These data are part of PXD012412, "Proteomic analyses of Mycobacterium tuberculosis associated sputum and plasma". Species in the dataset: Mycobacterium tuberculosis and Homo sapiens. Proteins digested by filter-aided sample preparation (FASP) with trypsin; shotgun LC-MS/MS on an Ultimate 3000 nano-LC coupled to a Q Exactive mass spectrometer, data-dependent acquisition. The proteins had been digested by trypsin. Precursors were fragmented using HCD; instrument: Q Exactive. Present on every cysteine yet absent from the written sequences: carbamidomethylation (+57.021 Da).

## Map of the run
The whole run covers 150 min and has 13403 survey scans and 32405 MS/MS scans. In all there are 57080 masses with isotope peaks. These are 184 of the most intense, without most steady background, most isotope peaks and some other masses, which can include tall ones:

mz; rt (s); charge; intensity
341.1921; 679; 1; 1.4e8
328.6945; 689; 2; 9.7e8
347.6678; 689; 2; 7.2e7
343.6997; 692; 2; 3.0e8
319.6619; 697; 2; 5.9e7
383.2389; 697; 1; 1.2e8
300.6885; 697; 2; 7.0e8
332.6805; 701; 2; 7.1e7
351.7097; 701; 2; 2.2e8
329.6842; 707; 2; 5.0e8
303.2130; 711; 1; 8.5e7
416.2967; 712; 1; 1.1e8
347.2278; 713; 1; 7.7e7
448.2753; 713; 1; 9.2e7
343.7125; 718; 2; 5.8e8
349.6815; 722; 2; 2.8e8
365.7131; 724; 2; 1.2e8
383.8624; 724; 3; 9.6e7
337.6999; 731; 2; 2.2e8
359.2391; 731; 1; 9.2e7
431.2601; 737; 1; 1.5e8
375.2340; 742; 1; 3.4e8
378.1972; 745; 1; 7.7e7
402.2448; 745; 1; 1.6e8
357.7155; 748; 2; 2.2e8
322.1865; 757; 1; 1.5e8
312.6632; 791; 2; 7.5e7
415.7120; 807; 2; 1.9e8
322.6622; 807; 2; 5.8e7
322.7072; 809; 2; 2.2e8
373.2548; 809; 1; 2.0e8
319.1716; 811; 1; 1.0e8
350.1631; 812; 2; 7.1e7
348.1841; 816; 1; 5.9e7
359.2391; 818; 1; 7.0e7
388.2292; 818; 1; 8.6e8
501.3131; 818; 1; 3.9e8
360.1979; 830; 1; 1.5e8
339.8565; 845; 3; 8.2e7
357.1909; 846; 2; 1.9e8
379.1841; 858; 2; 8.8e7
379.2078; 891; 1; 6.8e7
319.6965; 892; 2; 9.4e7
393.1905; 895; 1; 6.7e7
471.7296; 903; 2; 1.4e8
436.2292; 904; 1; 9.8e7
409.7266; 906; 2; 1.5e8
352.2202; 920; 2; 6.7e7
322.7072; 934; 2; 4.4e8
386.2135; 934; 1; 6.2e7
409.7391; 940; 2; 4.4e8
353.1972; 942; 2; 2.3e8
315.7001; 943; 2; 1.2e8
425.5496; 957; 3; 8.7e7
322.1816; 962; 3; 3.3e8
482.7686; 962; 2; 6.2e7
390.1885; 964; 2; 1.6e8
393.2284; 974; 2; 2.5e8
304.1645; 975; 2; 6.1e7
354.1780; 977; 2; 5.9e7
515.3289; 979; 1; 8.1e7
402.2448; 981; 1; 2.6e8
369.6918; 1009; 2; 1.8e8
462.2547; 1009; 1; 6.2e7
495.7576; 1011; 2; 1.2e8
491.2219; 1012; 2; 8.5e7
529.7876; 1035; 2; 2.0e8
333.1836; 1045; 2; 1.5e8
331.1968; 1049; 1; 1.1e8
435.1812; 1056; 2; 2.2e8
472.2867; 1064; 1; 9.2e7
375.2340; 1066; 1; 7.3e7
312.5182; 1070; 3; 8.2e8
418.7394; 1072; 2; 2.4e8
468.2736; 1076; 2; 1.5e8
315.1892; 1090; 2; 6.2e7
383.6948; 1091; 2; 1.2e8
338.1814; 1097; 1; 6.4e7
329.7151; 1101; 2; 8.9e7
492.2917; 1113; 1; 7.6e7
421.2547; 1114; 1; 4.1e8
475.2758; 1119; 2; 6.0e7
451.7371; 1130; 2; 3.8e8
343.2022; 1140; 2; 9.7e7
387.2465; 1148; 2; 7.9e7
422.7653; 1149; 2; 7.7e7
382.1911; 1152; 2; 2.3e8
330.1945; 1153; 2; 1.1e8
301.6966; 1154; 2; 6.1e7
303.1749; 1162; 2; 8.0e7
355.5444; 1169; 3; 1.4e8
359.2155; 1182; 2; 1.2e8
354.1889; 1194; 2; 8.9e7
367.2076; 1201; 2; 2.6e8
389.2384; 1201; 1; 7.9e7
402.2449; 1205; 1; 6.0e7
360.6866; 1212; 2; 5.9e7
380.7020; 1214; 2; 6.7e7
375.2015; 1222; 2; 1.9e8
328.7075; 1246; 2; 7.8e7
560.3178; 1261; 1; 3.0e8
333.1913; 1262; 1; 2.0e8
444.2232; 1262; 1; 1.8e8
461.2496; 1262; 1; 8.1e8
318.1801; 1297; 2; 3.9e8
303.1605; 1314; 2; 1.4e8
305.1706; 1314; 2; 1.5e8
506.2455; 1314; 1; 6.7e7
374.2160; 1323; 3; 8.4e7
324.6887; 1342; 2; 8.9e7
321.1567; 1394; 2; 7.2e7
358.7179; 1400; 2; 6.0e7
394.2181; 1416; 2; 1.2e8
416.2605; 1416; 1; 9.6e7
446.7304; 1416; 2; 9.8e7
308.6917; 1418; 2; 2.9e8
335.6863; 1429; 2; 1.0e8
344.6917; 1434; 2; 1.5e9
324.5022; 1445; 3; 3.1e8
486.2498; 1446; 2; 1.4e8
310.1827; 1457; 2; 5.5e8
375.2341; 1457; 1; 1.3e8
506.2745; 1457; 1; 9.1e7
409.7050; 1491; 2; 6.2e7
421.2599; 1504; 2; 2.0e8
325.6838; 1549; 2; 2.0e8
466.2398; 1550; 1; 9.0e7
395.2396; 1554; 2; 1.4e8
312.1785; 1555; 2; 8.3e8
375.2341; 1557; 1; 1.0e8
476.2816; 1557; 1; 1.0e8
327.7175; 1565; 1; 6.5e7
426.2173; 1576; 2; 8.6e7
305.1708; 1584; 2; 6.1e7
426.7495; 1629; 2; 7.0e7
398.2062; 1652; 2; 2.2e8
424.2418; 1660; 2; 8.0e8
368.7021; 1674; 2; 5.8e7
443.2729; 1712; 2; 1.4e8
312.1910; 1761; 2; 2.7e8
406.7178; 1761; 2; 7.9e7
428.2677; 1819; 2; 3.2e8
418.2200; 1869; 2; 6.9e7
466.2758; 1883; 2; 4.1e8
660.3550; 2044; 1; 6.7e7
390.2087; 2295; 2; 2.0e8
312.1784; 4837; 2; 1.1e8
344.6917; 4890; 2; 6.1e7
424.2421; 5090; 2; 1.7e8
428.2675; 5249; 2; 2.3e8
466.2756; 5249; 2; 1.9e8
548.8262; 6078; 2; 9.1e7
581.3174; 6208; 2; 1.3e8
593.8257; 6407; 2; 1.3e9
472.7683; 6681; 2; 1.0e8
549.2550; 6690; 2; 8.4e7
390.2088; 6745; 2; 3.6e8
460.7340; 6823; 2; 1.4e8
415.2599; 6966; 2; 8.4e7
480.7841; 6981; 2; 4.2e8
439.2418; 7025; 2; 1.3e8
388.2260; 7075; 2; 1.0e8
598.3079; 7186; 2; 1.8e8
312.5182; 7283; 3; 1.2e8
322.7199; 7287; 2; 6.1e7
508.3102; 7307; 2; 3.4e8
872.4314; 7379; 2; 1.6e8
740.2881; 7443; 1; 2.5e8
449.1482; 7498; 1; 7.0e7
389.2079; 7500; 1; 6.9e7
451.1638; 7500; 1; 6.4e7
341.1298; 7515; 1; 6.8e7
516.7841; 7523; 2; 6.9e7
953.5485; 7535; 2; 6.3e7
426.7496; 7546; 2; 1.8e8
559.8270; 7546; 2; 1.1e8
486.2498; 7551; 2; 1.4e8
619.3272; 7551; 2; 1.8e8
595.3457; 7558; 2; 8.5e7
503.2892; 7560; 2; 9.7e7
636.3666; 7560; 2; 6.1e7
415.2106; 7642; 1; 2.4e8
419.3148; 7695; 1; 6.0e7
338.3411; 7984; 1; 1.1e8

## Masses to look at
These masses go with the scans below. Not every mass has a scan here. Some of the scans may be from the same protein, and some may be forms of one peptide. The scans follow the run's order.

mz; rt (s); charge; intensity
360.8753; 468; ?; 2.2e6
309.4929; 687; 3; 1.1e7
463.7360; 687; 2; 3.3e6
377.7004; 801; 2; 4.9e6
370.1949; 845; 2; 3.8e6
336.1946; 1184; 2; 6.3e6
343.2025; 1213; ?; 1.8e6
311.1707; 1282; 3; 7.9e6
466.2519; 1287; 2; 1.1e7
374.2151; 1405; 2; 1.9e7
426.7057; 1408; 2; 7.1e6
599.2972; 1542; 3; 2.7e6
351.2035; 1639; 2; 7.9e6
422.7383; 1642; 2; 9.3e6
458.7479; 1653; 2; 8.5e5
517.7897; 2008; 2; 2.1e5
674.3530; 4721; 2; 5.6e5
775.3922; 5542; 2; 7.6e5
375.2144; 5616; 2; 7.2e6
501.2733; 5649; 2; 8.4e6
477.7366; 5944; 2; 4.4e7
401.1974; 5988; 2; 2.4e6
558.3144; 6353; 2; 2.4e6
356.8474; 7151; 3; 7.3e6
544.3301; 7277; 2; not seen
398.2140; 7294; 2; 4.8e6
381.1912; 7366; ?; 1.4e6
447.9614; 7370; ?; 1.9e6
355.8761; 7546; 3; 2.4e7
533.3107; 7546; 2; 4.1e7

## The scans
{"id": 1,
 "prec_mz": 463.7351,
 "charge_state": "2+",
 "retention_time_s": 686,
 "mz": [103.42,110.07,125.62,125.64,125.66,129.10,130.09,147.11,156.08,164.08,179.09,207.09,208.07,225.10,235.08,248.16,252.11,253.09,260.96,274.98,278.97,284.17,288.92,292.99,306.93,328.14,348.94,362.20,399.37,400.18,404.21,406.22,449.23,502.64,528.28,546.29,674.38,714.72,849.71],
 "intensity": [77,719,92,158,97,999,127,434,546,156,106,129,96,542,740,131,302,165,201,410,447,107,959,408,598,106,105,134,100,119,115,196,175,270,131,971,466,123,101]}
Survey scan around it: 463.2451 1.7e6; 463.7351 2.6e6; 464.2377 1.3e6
Assigned peaks: 110.07: imm(H) | 129.10: y1-18 | 130.09: y1-17 | 147.11: y1 | 225.10: a2 | 235.08: b2-18 | 248.16: y2 | 253.09: b2 | 362.20: y3 | 400.18: int PSNT | 406.22: y7^2 | 449.23: y4 | 528.28: y5-18 | 546.29: y5 | 674.38: y6
Best candidate: DHKPSNTK
Est. probability: 0.99

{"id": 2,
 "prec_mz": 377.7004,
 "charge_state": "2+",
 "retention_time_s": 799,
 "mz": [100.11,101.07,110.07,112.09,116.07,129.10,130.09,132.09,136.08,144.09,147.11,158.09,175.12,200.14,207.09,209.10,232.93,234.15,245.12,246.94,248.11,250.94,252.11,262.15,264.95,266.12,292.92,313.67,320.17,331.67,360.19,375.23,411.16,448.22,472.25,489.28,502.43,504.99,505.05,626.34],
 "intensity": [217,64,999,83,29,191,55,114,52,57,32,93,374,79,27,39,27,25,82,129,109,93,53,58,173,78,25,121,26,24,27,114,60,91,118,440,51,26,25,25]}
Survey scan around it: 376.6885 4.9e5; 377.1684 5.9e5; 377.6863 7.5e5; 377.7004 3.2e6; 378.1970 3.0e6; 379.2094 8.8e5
Assigned peaks: 101.07: a2 | 110.07: imm(H) | 112.09: imm(R-17) | 158.09: y1-17 | 175.12: y1 | 209.10: int AH | 245.12: y2-17 | 248.11: b3-18 | 252.11: int HN | 262.15: y2 | 266.12: b3 | 313.67: y5^2 | 375.23: y3 | 472.25: y4-17 | 489.28: y4 | 626.34: y5
Best candidate: GAHNLSR
Est. probability: 0.99

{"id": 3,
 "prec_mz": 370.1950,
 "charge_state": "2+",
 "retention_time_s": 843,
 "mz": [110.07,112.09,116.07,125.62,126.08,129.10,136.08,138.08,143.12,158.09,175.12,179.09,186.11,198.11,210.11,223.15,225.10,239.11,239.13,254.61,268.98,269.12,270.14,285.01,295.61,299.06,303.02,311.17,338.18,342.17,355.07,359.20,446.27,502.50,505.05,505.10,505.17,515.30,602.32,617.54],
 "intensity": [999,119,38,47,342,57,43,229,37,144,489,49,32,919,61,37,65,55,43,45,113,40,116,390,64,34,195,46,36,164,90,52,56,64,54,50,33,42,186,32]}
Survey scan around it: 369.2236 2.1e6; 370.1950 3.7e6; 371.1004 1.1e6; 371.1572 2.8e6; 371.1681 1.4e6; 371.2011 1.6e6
Assigned peaks: 110.07: imm(H) | 112.09: imm(R-17) | 158.09: y1-17 | 175.12: y1 | 225.10: b2 | 342.17: y3-17 | 359.20: y3 | 515.30: y5 | 602.32: y6
Best candidate: HSGVPSR
Est. probability: 0.90

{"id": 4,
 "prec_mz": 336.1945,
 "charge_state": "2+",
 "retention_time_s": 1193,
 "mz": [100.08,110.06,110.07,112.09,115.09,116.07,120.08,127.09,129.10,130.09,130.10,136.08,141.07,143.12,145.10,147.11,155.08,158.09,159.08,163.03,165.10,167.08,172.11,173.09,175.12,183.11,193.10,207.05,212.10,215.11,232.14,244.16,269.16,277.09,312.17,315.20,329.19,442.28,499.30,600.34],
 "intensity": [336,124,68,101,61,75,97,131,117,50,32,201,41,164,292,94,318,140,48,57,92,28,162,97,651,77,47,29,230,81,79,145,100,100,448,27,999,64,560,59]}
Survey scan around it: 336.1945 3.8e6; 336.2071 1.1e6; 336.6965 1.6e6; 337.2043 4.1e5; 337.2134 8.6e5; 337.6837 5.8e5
Assigned peaks: 112.09: imm(R-17) | 141.07: int TG-18 | 145.10: a2 | 155.08: b2-18 | 158.09: y1-17 | 159.08: int TG | 173.09: b2 | 175.12: y1 | 212.10: b3-18 | 215.11: y2-17 | 232.14: y2 | 312.17: y3-17 | 329.19: y3 | 442.28: y4 | 499.30: y5 | 600.34: y6
Best candidate: ATGIPGR
Est. probability: 0.50
Alternatives: ATGLPGR (0.50)
I/L variants: identical fragment masses.

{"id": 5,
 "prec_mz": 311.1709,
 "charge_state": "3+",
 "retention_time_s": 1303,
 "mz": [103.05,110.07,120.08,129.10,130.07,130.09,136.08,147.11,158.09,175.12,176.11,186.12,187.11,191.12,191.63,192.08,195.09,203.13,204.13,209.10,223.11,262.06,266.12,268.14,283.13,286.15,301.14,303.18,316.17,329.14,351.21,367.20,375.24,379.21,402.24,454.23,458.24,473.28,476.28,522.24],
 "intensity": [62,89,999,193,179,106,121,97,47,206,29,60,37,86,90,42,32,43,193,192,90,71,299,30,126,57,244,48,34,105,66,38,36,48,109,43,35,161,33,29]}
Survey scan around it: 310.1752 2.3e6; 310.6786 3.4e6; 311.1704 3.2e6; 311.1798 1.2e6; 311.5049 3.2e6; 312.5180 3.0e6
Assigned peaks: 110.07: imm(H) | 129.10: y1-18 | 130.09: y1-17 | 136.08: imm(Y) | 147.11: y1 | 186.12: y2-18 | 187.11: y2-17 | 204.13: y2 | 209.10: b2 | 266.12: b3 | 351.21: a4 | 367.20: y3 | 379.21: b4 | 454.23: y4
Best candidate: AHGIVSYGK
Est. probability: 0.99

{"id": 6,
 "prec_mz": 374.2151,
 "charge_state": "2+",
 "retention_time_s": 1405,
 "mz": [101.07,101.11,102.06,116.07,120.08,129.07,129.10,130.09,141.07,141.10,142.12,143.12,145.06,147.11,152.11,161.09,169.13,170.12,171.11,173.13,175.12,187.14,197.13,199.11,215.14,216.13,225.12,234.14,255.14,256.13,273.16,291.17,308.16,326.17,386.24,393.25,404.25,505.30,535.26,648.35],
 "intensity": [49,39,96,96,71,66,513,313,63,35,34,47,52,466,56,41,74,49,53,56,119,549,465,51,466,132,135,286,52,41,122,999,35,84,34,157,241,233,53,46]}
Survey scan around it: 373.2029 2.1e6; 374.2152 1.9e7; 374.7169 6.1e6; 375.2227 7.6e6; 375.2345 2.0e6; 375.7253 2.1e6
Assigned peaks: 101.11: imm(K) | 102.06: a1 | 129.10: y1-18 | 130.09: y1-17 | 143.12: int LG-28 | 145.06: int GS | 147.11: y1 | 171.11: int LG | 215.14: a2 | 216.13: y2-18 | 225.12: b2-18 | 234.14: y2 | 273.16: y3-18 | 291.17: y3 | 326.17: b3-18 | 386.24: y4-18 | 404.25: y4 | 505.30: y5
Best candidate: ELTLGSK
Est. probability: 0.50
Alternatives: ELTIGSK (0.50)
I/L variants: identical fragment masses.

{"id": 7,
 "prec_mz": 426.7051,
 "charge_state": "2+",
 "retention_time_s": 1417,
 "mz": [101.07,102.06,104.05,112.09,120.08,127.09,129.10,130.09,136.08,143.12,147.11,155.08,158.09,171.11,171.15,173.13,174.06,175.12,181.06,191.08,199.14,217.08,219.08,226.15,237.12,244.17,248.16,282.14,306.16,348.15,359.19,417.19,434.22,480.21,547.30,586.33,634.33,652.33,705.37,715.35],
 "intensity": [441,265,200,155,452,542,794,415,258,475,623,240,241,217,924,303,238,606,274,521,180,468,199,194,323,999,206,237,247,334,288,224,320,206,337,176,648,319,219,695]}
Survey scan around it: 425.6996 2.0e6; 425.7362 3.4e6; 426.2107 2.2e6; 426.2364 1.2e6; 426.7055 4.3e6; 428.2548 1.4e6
Assigned peaks: 101.07: imm(Q) | 104.05: imm(M) | 112.09: imm(R-17) | 155.08: b2-64 | 158.09: y1-17 | 175.12: y1 | 191.08: a2 | 219.08: b2 | 306.16: y2 | 417.19: y3-17 | 434.22: y3 | 547.30: y4 | 634.33: y5 | 705.37: y6
Best candidate: M[Oxidation]ASLQMR
Est. probability: 0.99

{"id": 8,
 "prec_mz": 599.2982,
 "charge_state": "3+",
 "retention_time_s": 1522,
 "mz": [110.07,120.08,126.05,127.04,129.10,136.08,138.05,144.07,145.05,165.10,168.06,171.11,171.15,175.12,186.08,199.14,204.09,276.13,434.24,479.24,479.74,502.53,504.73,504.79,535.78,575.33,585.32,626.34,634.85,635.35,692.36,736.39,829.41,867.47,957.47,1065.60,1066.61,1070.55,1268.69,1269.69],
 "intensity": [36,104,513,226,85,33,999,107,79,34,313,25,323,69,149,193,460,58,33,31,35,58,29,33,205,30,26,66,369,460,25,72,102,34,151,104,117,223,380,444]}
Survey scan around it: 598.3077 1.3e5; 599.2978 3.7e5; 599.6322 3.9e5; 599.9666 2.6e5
Assigned peaks: 110.07: imm(H) | 138.05: HexNAc fragment | 144.07: HexNAc fragment | 168.06: HexNAc-2H2O | 171.11: int LG | 171.15: a2 | 175.12: y1 | 186.08: HexNAc-H2O | 199.14: b2 | 204.09: HexNAc | 434.24: y8^2 | 626.34: y5 | 634.85: Y1^2 | 635.35: Y1^2 M+1 | 736.39: y7-18 | 867.47: y8 | 1065.60: Y0 | 1066.61: Y0 M+1 | 1268.69: Y1 | 1269.69: Y1 M+1
Best candidate: VVLGAHN[Glycan:HexNAc2Hex2]LSR
Est. probability: 0.90

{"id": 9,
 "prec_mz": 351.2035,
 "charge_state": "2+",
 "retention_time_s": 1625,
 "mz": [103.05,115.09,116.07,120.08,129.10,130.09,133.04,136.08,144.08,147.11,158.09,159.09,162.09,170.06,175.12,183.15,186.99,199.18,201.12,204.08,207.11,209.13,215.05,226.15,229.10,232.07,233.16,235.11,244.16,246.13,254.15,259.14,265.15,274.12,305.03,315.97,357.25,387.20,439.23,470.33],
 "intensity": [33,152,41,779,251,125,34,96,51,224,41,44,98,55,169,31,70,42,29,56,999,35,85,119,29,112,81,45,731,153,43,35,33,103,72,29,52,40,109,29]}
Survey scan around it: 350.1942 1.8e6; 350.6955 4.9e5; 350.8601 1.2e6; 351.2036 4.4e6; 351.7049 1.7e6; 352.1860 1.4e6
Assigned peaks: none made
Best candidate: not identified

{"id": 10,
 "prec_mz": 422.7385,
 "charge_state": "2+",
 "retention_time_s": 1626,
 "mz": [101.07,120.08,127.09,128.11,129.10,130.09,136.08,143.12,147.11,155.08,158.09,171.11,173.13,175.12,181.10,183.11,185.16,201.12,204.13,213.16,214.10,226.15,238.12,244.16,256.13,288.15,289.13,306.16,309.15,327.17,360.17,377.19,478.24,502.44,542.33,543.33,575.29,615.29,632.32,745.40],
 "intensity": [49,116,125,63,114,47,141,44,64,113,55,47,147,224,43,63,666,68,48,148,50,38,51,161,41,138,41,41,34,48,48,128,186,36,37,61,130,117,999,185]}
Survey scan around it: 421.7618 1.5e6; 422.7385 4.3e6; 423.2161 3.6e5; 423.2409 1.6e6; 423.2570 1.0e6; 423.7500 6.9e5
Assigned peaks: 127.09: int GP-28 | 143.12: int LG-28 | 155.08: int GP | 158.09: y1-17 | 171.11: int LG | 175.12: y1 | 185.16: a2 | 213.16: b2 | 238.12: int GPT-18 | 256.13: int GPT | 288.15: y5^2 | 289.13: y2-17 | 306.16: y2 | 327.17: int GPTA | 360.17: y3-17 | 377.19: y3 | 478.24: y4 | 575.29: y5 | 615.29: y6-17 | 632.32: y6 | 745.40: y7
Best candidate: VLGPTAMR
Est. probability: 0.99

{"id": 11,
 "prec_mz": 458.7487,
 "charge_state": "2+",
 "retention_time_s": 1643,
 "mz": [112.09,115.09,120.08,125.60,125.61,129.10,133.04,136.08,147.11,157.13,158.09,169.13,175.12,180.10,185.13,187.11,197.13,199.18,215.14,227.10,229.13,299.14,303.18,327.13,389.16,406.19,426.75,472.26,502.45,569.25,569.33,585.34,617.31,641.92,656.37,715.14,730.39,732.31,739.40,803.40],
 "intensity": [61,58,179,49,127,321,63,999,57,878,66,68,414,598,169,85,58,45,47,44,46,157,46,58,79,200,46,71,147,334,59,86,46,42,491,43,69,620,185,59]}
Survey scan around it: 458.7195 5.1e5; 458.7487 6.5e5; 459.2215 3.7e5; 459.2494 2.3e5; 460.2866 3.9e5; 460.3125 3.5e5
Assigned peaks: 112.09: imm(R-17) | 187.11: y2 | 197.13: b2-64 | 426.75: precursor-64^2 | 472.26: y4 | 585.34: y5 | 656.37: y6 | 730.39: b6 | 739.40: y7-64 | 803.40: y7
Best candidate: LM[Oxidation]ALREPA
Est. probability: 0.85

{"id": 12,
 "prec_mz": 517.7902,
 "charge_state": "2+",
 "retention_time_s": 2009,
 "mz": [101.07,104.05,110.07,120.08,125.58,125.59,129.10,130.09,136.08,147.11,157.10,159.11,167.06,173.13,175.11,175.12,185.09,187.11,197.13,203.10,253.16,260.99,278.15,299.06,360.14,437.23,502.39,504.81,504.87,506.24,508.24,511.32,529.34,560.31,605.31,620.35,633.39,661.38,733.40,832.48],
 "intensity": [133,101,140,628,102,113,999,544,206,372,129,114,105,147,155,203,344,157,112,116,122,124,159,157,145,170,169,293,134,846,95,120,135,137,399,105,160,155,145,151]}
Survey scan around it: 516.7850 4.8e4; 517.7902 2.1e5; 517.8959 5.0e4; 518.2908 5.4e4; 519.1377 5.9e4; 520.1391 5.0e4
Assigned peaks: 104.05: imm(M) | 129.10: y1-18 | 130.09: y1-17 | 147.11: y1 | 175.11: a2 | 185.09: b2-18 | 197.13: int VP | 203.10: b2 | 278.15: y2 | 360.14: int PMM | 506.24: y4 | 511.32: b5-18 | 529.34: b5 | 605.31: y5 | 733.40: y6 | 832.48: y7
Best candidate: TTVKVPMMK
Est. probability: 0.99

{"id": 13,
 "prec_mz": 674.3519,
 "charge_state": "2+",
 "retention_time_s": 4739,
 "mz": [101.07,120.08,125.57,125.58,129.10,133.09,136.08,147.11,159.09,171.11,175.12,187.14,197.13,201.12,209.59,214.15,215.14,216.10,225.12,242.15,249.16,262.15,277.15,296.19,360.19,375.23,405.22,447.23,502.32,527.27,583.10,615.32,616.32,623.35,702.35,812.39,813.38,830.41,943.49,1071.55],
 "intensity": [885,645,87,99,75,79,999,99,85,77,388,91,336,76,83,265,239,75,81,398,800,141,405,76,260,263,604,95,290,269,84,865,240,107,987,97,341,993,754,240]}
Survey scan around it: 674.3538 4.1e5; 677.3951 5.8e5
Assigned peaks: 101.07: imm(Q) | 136.08: imm(Y) | 175.12: y1 | 214.15: int LQ-28 | 216.10: int QS | 242.15: int LQ | 249.16: a2 | 262.15: y2 | 277.15: b2 | 405.22: b3 | 447.23: y4 | 527.27: y10-18^2 | 615.32: y6 | 702.35: y7 | 812.39: y8-18 | 813.38: y8-17 | 830.41: y8 | 943.49: y9 | 1071.55: y10
Best candidate: YLQIQSPAGQSR
Est. probability: 0.99

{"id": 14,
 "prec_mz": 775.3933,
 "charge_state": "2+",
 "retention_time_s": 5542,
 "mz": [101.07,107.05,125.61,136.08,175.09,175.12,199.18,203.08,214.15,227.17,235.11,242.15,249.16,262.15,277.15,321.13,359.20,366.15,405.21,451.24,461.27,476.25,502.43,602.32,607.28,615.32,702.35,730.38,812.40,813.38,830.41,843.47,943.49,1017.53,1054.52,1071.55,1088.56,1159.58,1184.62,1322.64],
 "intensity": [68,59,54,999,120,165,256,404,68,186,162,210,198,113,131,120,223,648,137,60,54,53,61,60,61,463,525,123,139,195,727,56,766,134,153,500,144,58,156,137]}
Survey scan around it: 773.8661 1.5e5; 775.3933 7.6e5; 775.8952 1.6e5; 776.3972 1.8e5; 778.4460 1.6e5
Against scan 13, this peptide measures about 202.08 Da heavier. Recurring here: scan 13's y1, y2, y6, y7, y8, y9 and y10. Moved by the same mass: that scan's b3 to 607.28 (b5 here).
Assigned peaks: 101.07: imm(Q) | 136.08: imm(Y) | 175.09: a2 | 175.12: y1 | 203.08: b2 | 214.15: int LQ-28 | 235.11: int AY | 242.15: int LQ | 249.16: int YL-28 | 262.15: y2 | 277.15: int YL | 366.15: b3 | 405.21: int YLQ | 476.25: int AYLQ | 607.28: b5 | 615.32: y6 | 702.35: y7 | 812.40: y8-18 | 813.38: y8-17 | 830.41: y8 | 943.49: y9 | 1054.52: y10-17 | 1071.55: y10
Best candidate: MAYLQIQSPAGQSR
Est. probability: 0.99

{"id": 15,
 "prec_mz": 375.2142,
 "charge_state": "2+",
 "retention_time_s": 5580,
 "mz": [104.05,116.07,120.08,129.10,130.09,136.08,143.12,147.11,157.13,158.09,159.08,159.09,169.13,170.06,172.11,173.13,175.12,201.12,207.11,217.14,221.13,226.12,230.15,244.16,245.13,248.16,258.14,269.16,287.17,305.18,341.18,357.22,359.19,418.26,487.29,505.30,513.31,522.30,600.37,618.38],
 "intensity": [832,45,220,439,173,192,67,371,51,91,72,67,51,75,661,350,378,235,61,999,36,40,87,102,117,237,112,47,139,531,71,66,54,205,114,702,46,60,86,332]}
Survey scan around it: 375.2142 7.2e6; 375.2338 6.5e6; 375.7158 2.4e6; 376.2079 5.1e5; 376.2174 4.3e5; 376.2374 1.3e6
Assigned peaks: 104.05: imm(M) | 129.10: y1-18 | 130.09: y1-17 | 147.11: y1 | 159.08: int GT | 201.12: y4-17^2 | 217.14: a2 | 230.15: y2-18 | 248.16: y2 | 258.14: int SLG | 287.17: y3-18 | 305.18: y3 | 359.19: int SLGT | 418.26: y4 | 487.29: y5-18 | 505.30: y5 | 600.37: y6-18 | 618.38: y6
Best candidate: MLSLGTK
Est. probability: 0.99

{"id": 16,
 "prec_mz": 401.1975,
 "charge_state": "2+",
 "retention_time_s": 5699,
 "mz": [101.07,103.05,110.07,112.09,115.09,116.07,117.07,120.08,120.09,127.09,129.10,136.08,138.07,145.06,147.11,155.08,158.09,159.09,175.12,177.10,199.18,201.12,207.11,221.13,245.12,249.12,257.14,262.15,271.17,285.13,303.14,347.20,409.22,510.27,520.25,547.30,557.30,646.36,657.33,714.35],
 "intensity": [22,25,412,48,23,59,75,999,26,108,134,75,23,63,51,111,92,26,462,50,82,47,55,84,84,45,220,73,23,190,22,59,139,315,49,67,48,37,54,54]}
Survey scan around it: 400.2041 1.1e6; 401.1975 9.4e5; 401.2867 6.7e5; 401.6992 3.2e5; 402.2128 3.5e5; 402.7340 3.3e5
Assigned peaks: 112.09: imm(R-17) | 117.07: a2 | 120.08: imm(F) | 145.06: b2 | 158.09: y1-17 | 175.12: y1 | 221.13: int FT-28 | 245.12: y2-17 | 249.12: int FT | 262.15: y2 | 409.22: y3 | 510.27: y4 | 657.33: y5 | 714.35: y6
Best candidate: SGFTFSR
Est. probability: 0.99

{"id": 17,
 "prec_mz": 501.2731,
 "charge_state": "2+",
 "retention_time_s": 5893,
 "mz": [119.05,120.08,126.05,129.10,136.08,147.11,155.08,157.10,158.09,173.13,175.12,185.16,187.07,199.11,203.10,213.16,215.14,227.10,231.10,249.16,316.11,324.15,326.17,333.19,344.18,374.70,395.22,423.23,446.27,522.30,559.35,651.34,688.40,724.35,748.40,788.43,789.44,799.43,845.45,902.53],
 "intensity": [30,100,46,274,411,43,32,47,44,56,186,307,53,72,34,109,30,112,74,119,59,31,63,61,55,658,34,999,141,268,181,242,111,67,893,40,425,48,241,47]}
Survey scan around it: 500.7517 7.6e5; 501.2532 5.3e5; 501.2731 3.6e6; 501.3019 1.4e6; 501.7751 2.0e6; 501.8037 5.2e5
Assigned peaks: 120.08: imm(F) | 129.10: a2 | 157.10: b2 | 158.09: y1-17 | 175.12: y1 | 199.11: int PE-28 | 227.10: int PE | 324.15: int PPE | 326.17: int PEV | 333.19: b4-18 | 374.70: y6^2 | 522.30: y4 | 651.34: y5 | 748.40: y6 | 845.45: y7
Best candidate: GVPPEVFTR
Est. probability: 0.99

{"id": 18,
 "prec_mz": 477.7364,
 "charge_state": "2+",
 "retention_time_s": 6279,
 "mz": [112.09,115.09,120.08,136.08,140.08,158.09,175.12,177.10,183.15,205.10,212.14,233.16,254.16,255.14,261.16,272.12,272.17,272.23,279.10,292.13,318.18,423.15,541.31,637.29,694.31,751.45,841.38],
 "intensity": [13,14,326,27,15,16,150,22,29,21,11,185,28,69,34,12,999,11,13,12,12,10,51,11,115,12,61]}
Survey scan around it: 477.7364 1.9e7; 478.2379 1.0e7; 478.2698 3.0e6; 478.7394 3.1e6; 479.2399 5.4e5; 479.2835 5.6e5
Assigned peaks: 112.09: imm(R-17) | 120.08: imm(F) | 136.08: imm(Y) | 158.09: y1-17 | 175.12: y1 | 177.10: int FG-28 | 205.10: int FG | 233.16: a2 | 254.16: y2-18 | 255.14: y2-17 | 261.16: b2 | 272.17: y2 | 279.10: int YD | 292.13: int FGS | 318.18: b3 | 423.15: int GSYD | 637.29: y5 | 694.31: y6 | 841.38: y7
Best candidate: IFGSYDPR
Est. probability: 0.99

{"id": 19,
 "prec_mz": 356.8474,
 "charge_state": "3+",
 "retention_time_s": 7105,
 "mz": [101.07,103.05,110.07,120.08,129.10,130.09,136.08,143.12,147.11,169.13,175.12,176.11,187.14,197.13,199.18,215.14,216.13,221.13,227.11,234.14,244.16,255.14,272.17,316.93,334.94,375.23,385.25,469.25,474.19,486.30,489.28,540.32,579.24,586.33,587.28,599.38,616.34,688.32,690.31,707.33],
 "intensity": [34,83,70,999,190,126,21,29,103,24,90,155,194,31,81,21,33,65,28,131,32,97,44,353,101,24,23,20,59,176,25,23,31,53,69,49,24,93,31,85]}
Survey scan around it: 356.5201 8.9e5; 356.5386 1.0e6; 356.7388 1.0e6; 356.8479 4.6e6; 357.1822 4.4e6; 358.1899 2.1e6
Assigned peaks: 120.08: imm(F) | 129.10: y1-18 | 130.09: y1-17 | 147.11: y1 | 187.14: int TI-28 | 197.13: int TI-18 | 215.14: int TI | 216.13: y2-18 | 221.13: a2 | 234.14: y2 | 474.19: int SRDD | 690.31: y6-17 | 707.33: y6
Best candidate: FTISRDDSK
Est. probability: 0.90

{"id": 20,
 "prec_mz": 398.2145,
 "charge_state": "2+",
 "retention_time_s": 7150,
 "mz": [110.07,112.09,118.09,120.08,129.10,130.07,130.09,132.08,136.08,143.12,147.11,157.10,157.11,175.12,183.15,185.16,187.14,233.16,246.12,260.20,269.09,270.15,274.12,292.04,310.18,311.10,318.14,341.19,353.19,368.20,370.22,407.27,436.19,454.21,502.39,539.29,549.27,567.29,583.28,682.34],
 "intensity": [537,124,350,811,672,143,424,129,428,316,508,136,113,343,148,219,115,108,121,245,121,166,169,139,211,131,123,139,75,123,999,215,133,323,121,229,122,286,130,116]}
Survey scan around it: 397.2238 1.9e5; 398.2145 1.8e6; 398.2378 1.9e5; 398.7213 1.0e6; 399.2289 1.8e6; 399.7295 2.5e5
Assigned peaks: 129.10: y1-18 | 130.09: y1-17 | 136.08: imm(Y) | 147.11: y1 | 185.16: a2 | 310.18: y2 | 583.28: y5 | 682.34: y6
Best candidate: LVDSAYK
Est. probability: 0.80

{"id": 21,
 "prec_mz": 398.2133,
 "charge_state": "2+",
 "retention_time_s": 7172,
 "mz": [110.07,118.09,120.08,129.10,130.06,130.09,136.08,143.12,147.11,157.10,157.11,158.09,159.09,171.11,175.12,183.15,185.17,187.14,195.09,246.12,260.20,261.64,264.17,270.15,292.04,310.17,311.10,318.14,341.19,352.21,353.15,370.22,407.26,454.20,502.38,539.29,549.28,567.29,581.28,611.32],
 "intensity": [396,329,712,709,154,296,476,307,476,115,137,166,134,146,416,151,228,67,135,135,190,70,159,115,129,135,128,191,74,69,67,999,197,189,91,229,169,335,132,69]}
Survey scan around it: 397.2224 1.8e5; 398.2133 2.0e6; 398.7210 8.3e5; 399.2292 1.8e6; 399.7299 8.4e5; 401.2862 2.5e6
Assigned peaks: 110.07: imm(H) | 129.10: y1-18 | 130.09: y1-17 | 147.11: y1 | 341.19: y3 | 549.28: y5-18 | 567.29: y5
Best candidate: NLEPHGK with an M+1 precursor
Est. probability: 0.95

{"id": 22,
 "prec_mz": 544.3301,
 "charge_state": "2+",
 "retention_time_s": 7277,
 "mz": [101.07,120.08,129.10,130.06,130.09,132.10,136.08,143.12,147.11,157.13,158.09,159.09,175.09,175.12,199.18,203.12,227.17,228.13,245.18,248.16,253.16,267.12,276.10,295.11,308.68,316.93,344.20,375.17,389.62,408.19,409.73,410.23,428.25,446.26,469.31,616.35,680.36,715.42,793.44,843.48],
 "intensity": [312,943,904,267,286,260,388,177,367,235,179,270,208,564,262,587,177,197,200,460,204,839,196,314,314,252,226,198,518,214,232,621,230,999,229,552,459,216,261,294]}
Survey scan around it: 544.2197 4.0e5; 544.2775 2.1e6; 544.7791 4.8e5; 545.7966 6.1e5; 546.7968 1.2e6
Assigned peaks: 101.07: imm(Q) | 132.10: y1 | 227.17: y2-18 | 245.18: y2 | 308.68: b6^2 | 469.31: b5 | 616.35: b6 | 715.42: b7 | 843.48: b8
Best candidate: KIVGAM[Oxidation]VQII
Est. probability: 0.85

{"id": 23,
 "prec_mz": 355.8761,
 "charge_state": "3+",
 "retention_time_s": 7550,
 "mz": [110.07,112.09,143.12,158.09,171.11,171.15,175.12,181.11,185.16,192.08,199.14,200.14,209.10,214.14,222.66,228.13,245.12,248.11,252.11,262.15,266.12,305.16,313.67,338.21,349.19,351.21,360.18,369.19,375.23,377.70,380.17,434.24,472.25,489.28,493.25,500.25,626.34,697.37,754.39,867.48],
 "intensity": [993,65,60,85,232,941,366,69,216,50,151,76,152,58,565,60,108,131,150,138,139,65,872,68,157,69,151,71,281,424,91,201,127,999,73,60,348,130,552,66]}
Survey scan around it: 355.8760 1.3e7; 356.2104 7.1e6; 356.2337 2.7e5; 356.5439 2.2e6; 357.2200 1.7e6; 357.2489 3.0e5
Against scan 2, this peptide measures about 311.22 Da heavier. The peaks in common include that scan's y1, y2, y3, y4, y5 and y5^2.
Assigned peaks: 110.07: imm(H) | 112.09: imm(R-17) | 143.12: int LG-28 | 158.09: y1-17 | 171.11: int LG | 171.15: a2 | 175.12: y1 | 181.11: int AH-28 | 199.14: b2 | 200.14: int NL-28 | 209.10: int AH | 228.13: int NL | 245.12: y2-17 | 252.11: int HN | 262.15: y2 | 266.12: int GAH | 305.16: y5-17^2 | 313.67: y5^2 | 349.19: y6^2 | 369.19: y7-17^2 | 375.23: y3 | 377.70: y7^2 | 380.17: int GAHN | 434.24: y8^2 | 472.25: y4-17 | 489.28: y4 | 626.34: y5 | 697.37: y6 | 754.39: y7 | 867.48: y8
Best candidate: VVLGAHNLSR
Est. probability: 0.99

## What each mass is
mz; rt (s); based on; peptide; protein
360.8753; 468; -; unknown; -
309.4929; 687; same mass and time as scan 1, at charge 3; DHKPSNTK; IGHG2 (or a close relative)
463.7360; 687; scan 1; DHKPSNTK; IGHG2 (or a close relative)
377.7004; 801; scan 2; GAHNLSR; ELANE
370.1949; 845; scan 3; HSGVPSR; -
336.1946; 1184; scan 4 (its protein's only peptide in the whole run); ATGIPGR (I or L uncertain); COL9A1 (rests on one peptide)
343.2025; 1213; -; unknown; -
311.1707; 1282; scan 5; AHGIVSYGK; CTSG
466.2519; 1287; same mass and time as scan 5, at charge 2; AHGIVSYGK; CTSG
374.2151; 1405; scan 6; ELTLGSK (I or L uncertain); S100A6 (or a close relative)
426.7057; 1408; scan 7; M[Oxidation]ASLQMR; PRTN3
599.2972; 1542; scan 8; VVLGAHN[Glycan:HexNAc2Hex2]LSR; ELANE
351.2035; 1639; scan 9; unknown; -
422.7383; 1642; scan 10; VLGPTAMR; MPO
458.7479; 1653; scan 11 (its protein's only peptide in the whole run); LM[Oxidation]ALREPA; Immunoglobulin delta heavy chain (P0DOX3) (or a close relative) (rests on one peptide)
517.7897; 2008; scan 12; TTVKVPMMK; SERPINA1
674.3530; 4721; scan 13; YLQIQSPAGQSR; CTSG
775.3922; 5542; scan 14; MAYLQIQSPAGQSR; CTSG
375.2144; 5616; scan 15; MLSLGTK; SERPINA1 (or a close relative)
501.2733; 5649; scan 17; GVPPEVFTR; CTSG
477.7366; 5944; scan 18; IFGSYDPR; CTSG
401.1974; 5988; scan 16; SGFTFSR; Immunoglobulin gamma-1 heavy chain (P0DOX5)
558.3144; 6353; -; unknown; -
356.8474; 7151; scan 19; FTISRDDSK; IGHV3-72 (or a close relative)
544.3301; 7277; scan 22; KIVGAM[Oxidation]VQII; MPO
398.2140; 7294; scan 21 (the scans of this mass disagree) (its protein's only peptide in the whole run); NLEPHGK with an M+1 precursor; METTL18 (rests on one peptide)
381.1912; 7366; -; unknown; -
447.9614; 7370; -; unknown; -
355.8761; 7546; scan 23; VVLGAHNLSR; ELANE
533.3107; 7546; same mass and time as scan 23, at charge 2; VVLGAHNLSR; ELANE

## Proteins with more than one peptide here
- Scans 2, 8 and 23: 2 peptides of Neutrophil elastase (ELANE, P08246). These scans cover residues 82-91 of its 267 residues.
- Scans 5, 13, 14, 17 and 18: 5 peptides of Cathepsin G (CTSG, P08311). These scans cover residues 35-48, 175-182, 211-219 and 222-230 of its 255 residues.
- Scans 10 and 22: 2 peptides of Myeloperoxidase (MPO, P05164). These scans cover residues 448-457 and 466-473 of its 745 residues.
- Scans 12 and 15: 2 peptides of Alpha-1-antitrypsin (SERPINA1, P01009). These scans cover residues 87-93 and 238-246 of its 418 residues. 1 of the peptides could also come from a close relative.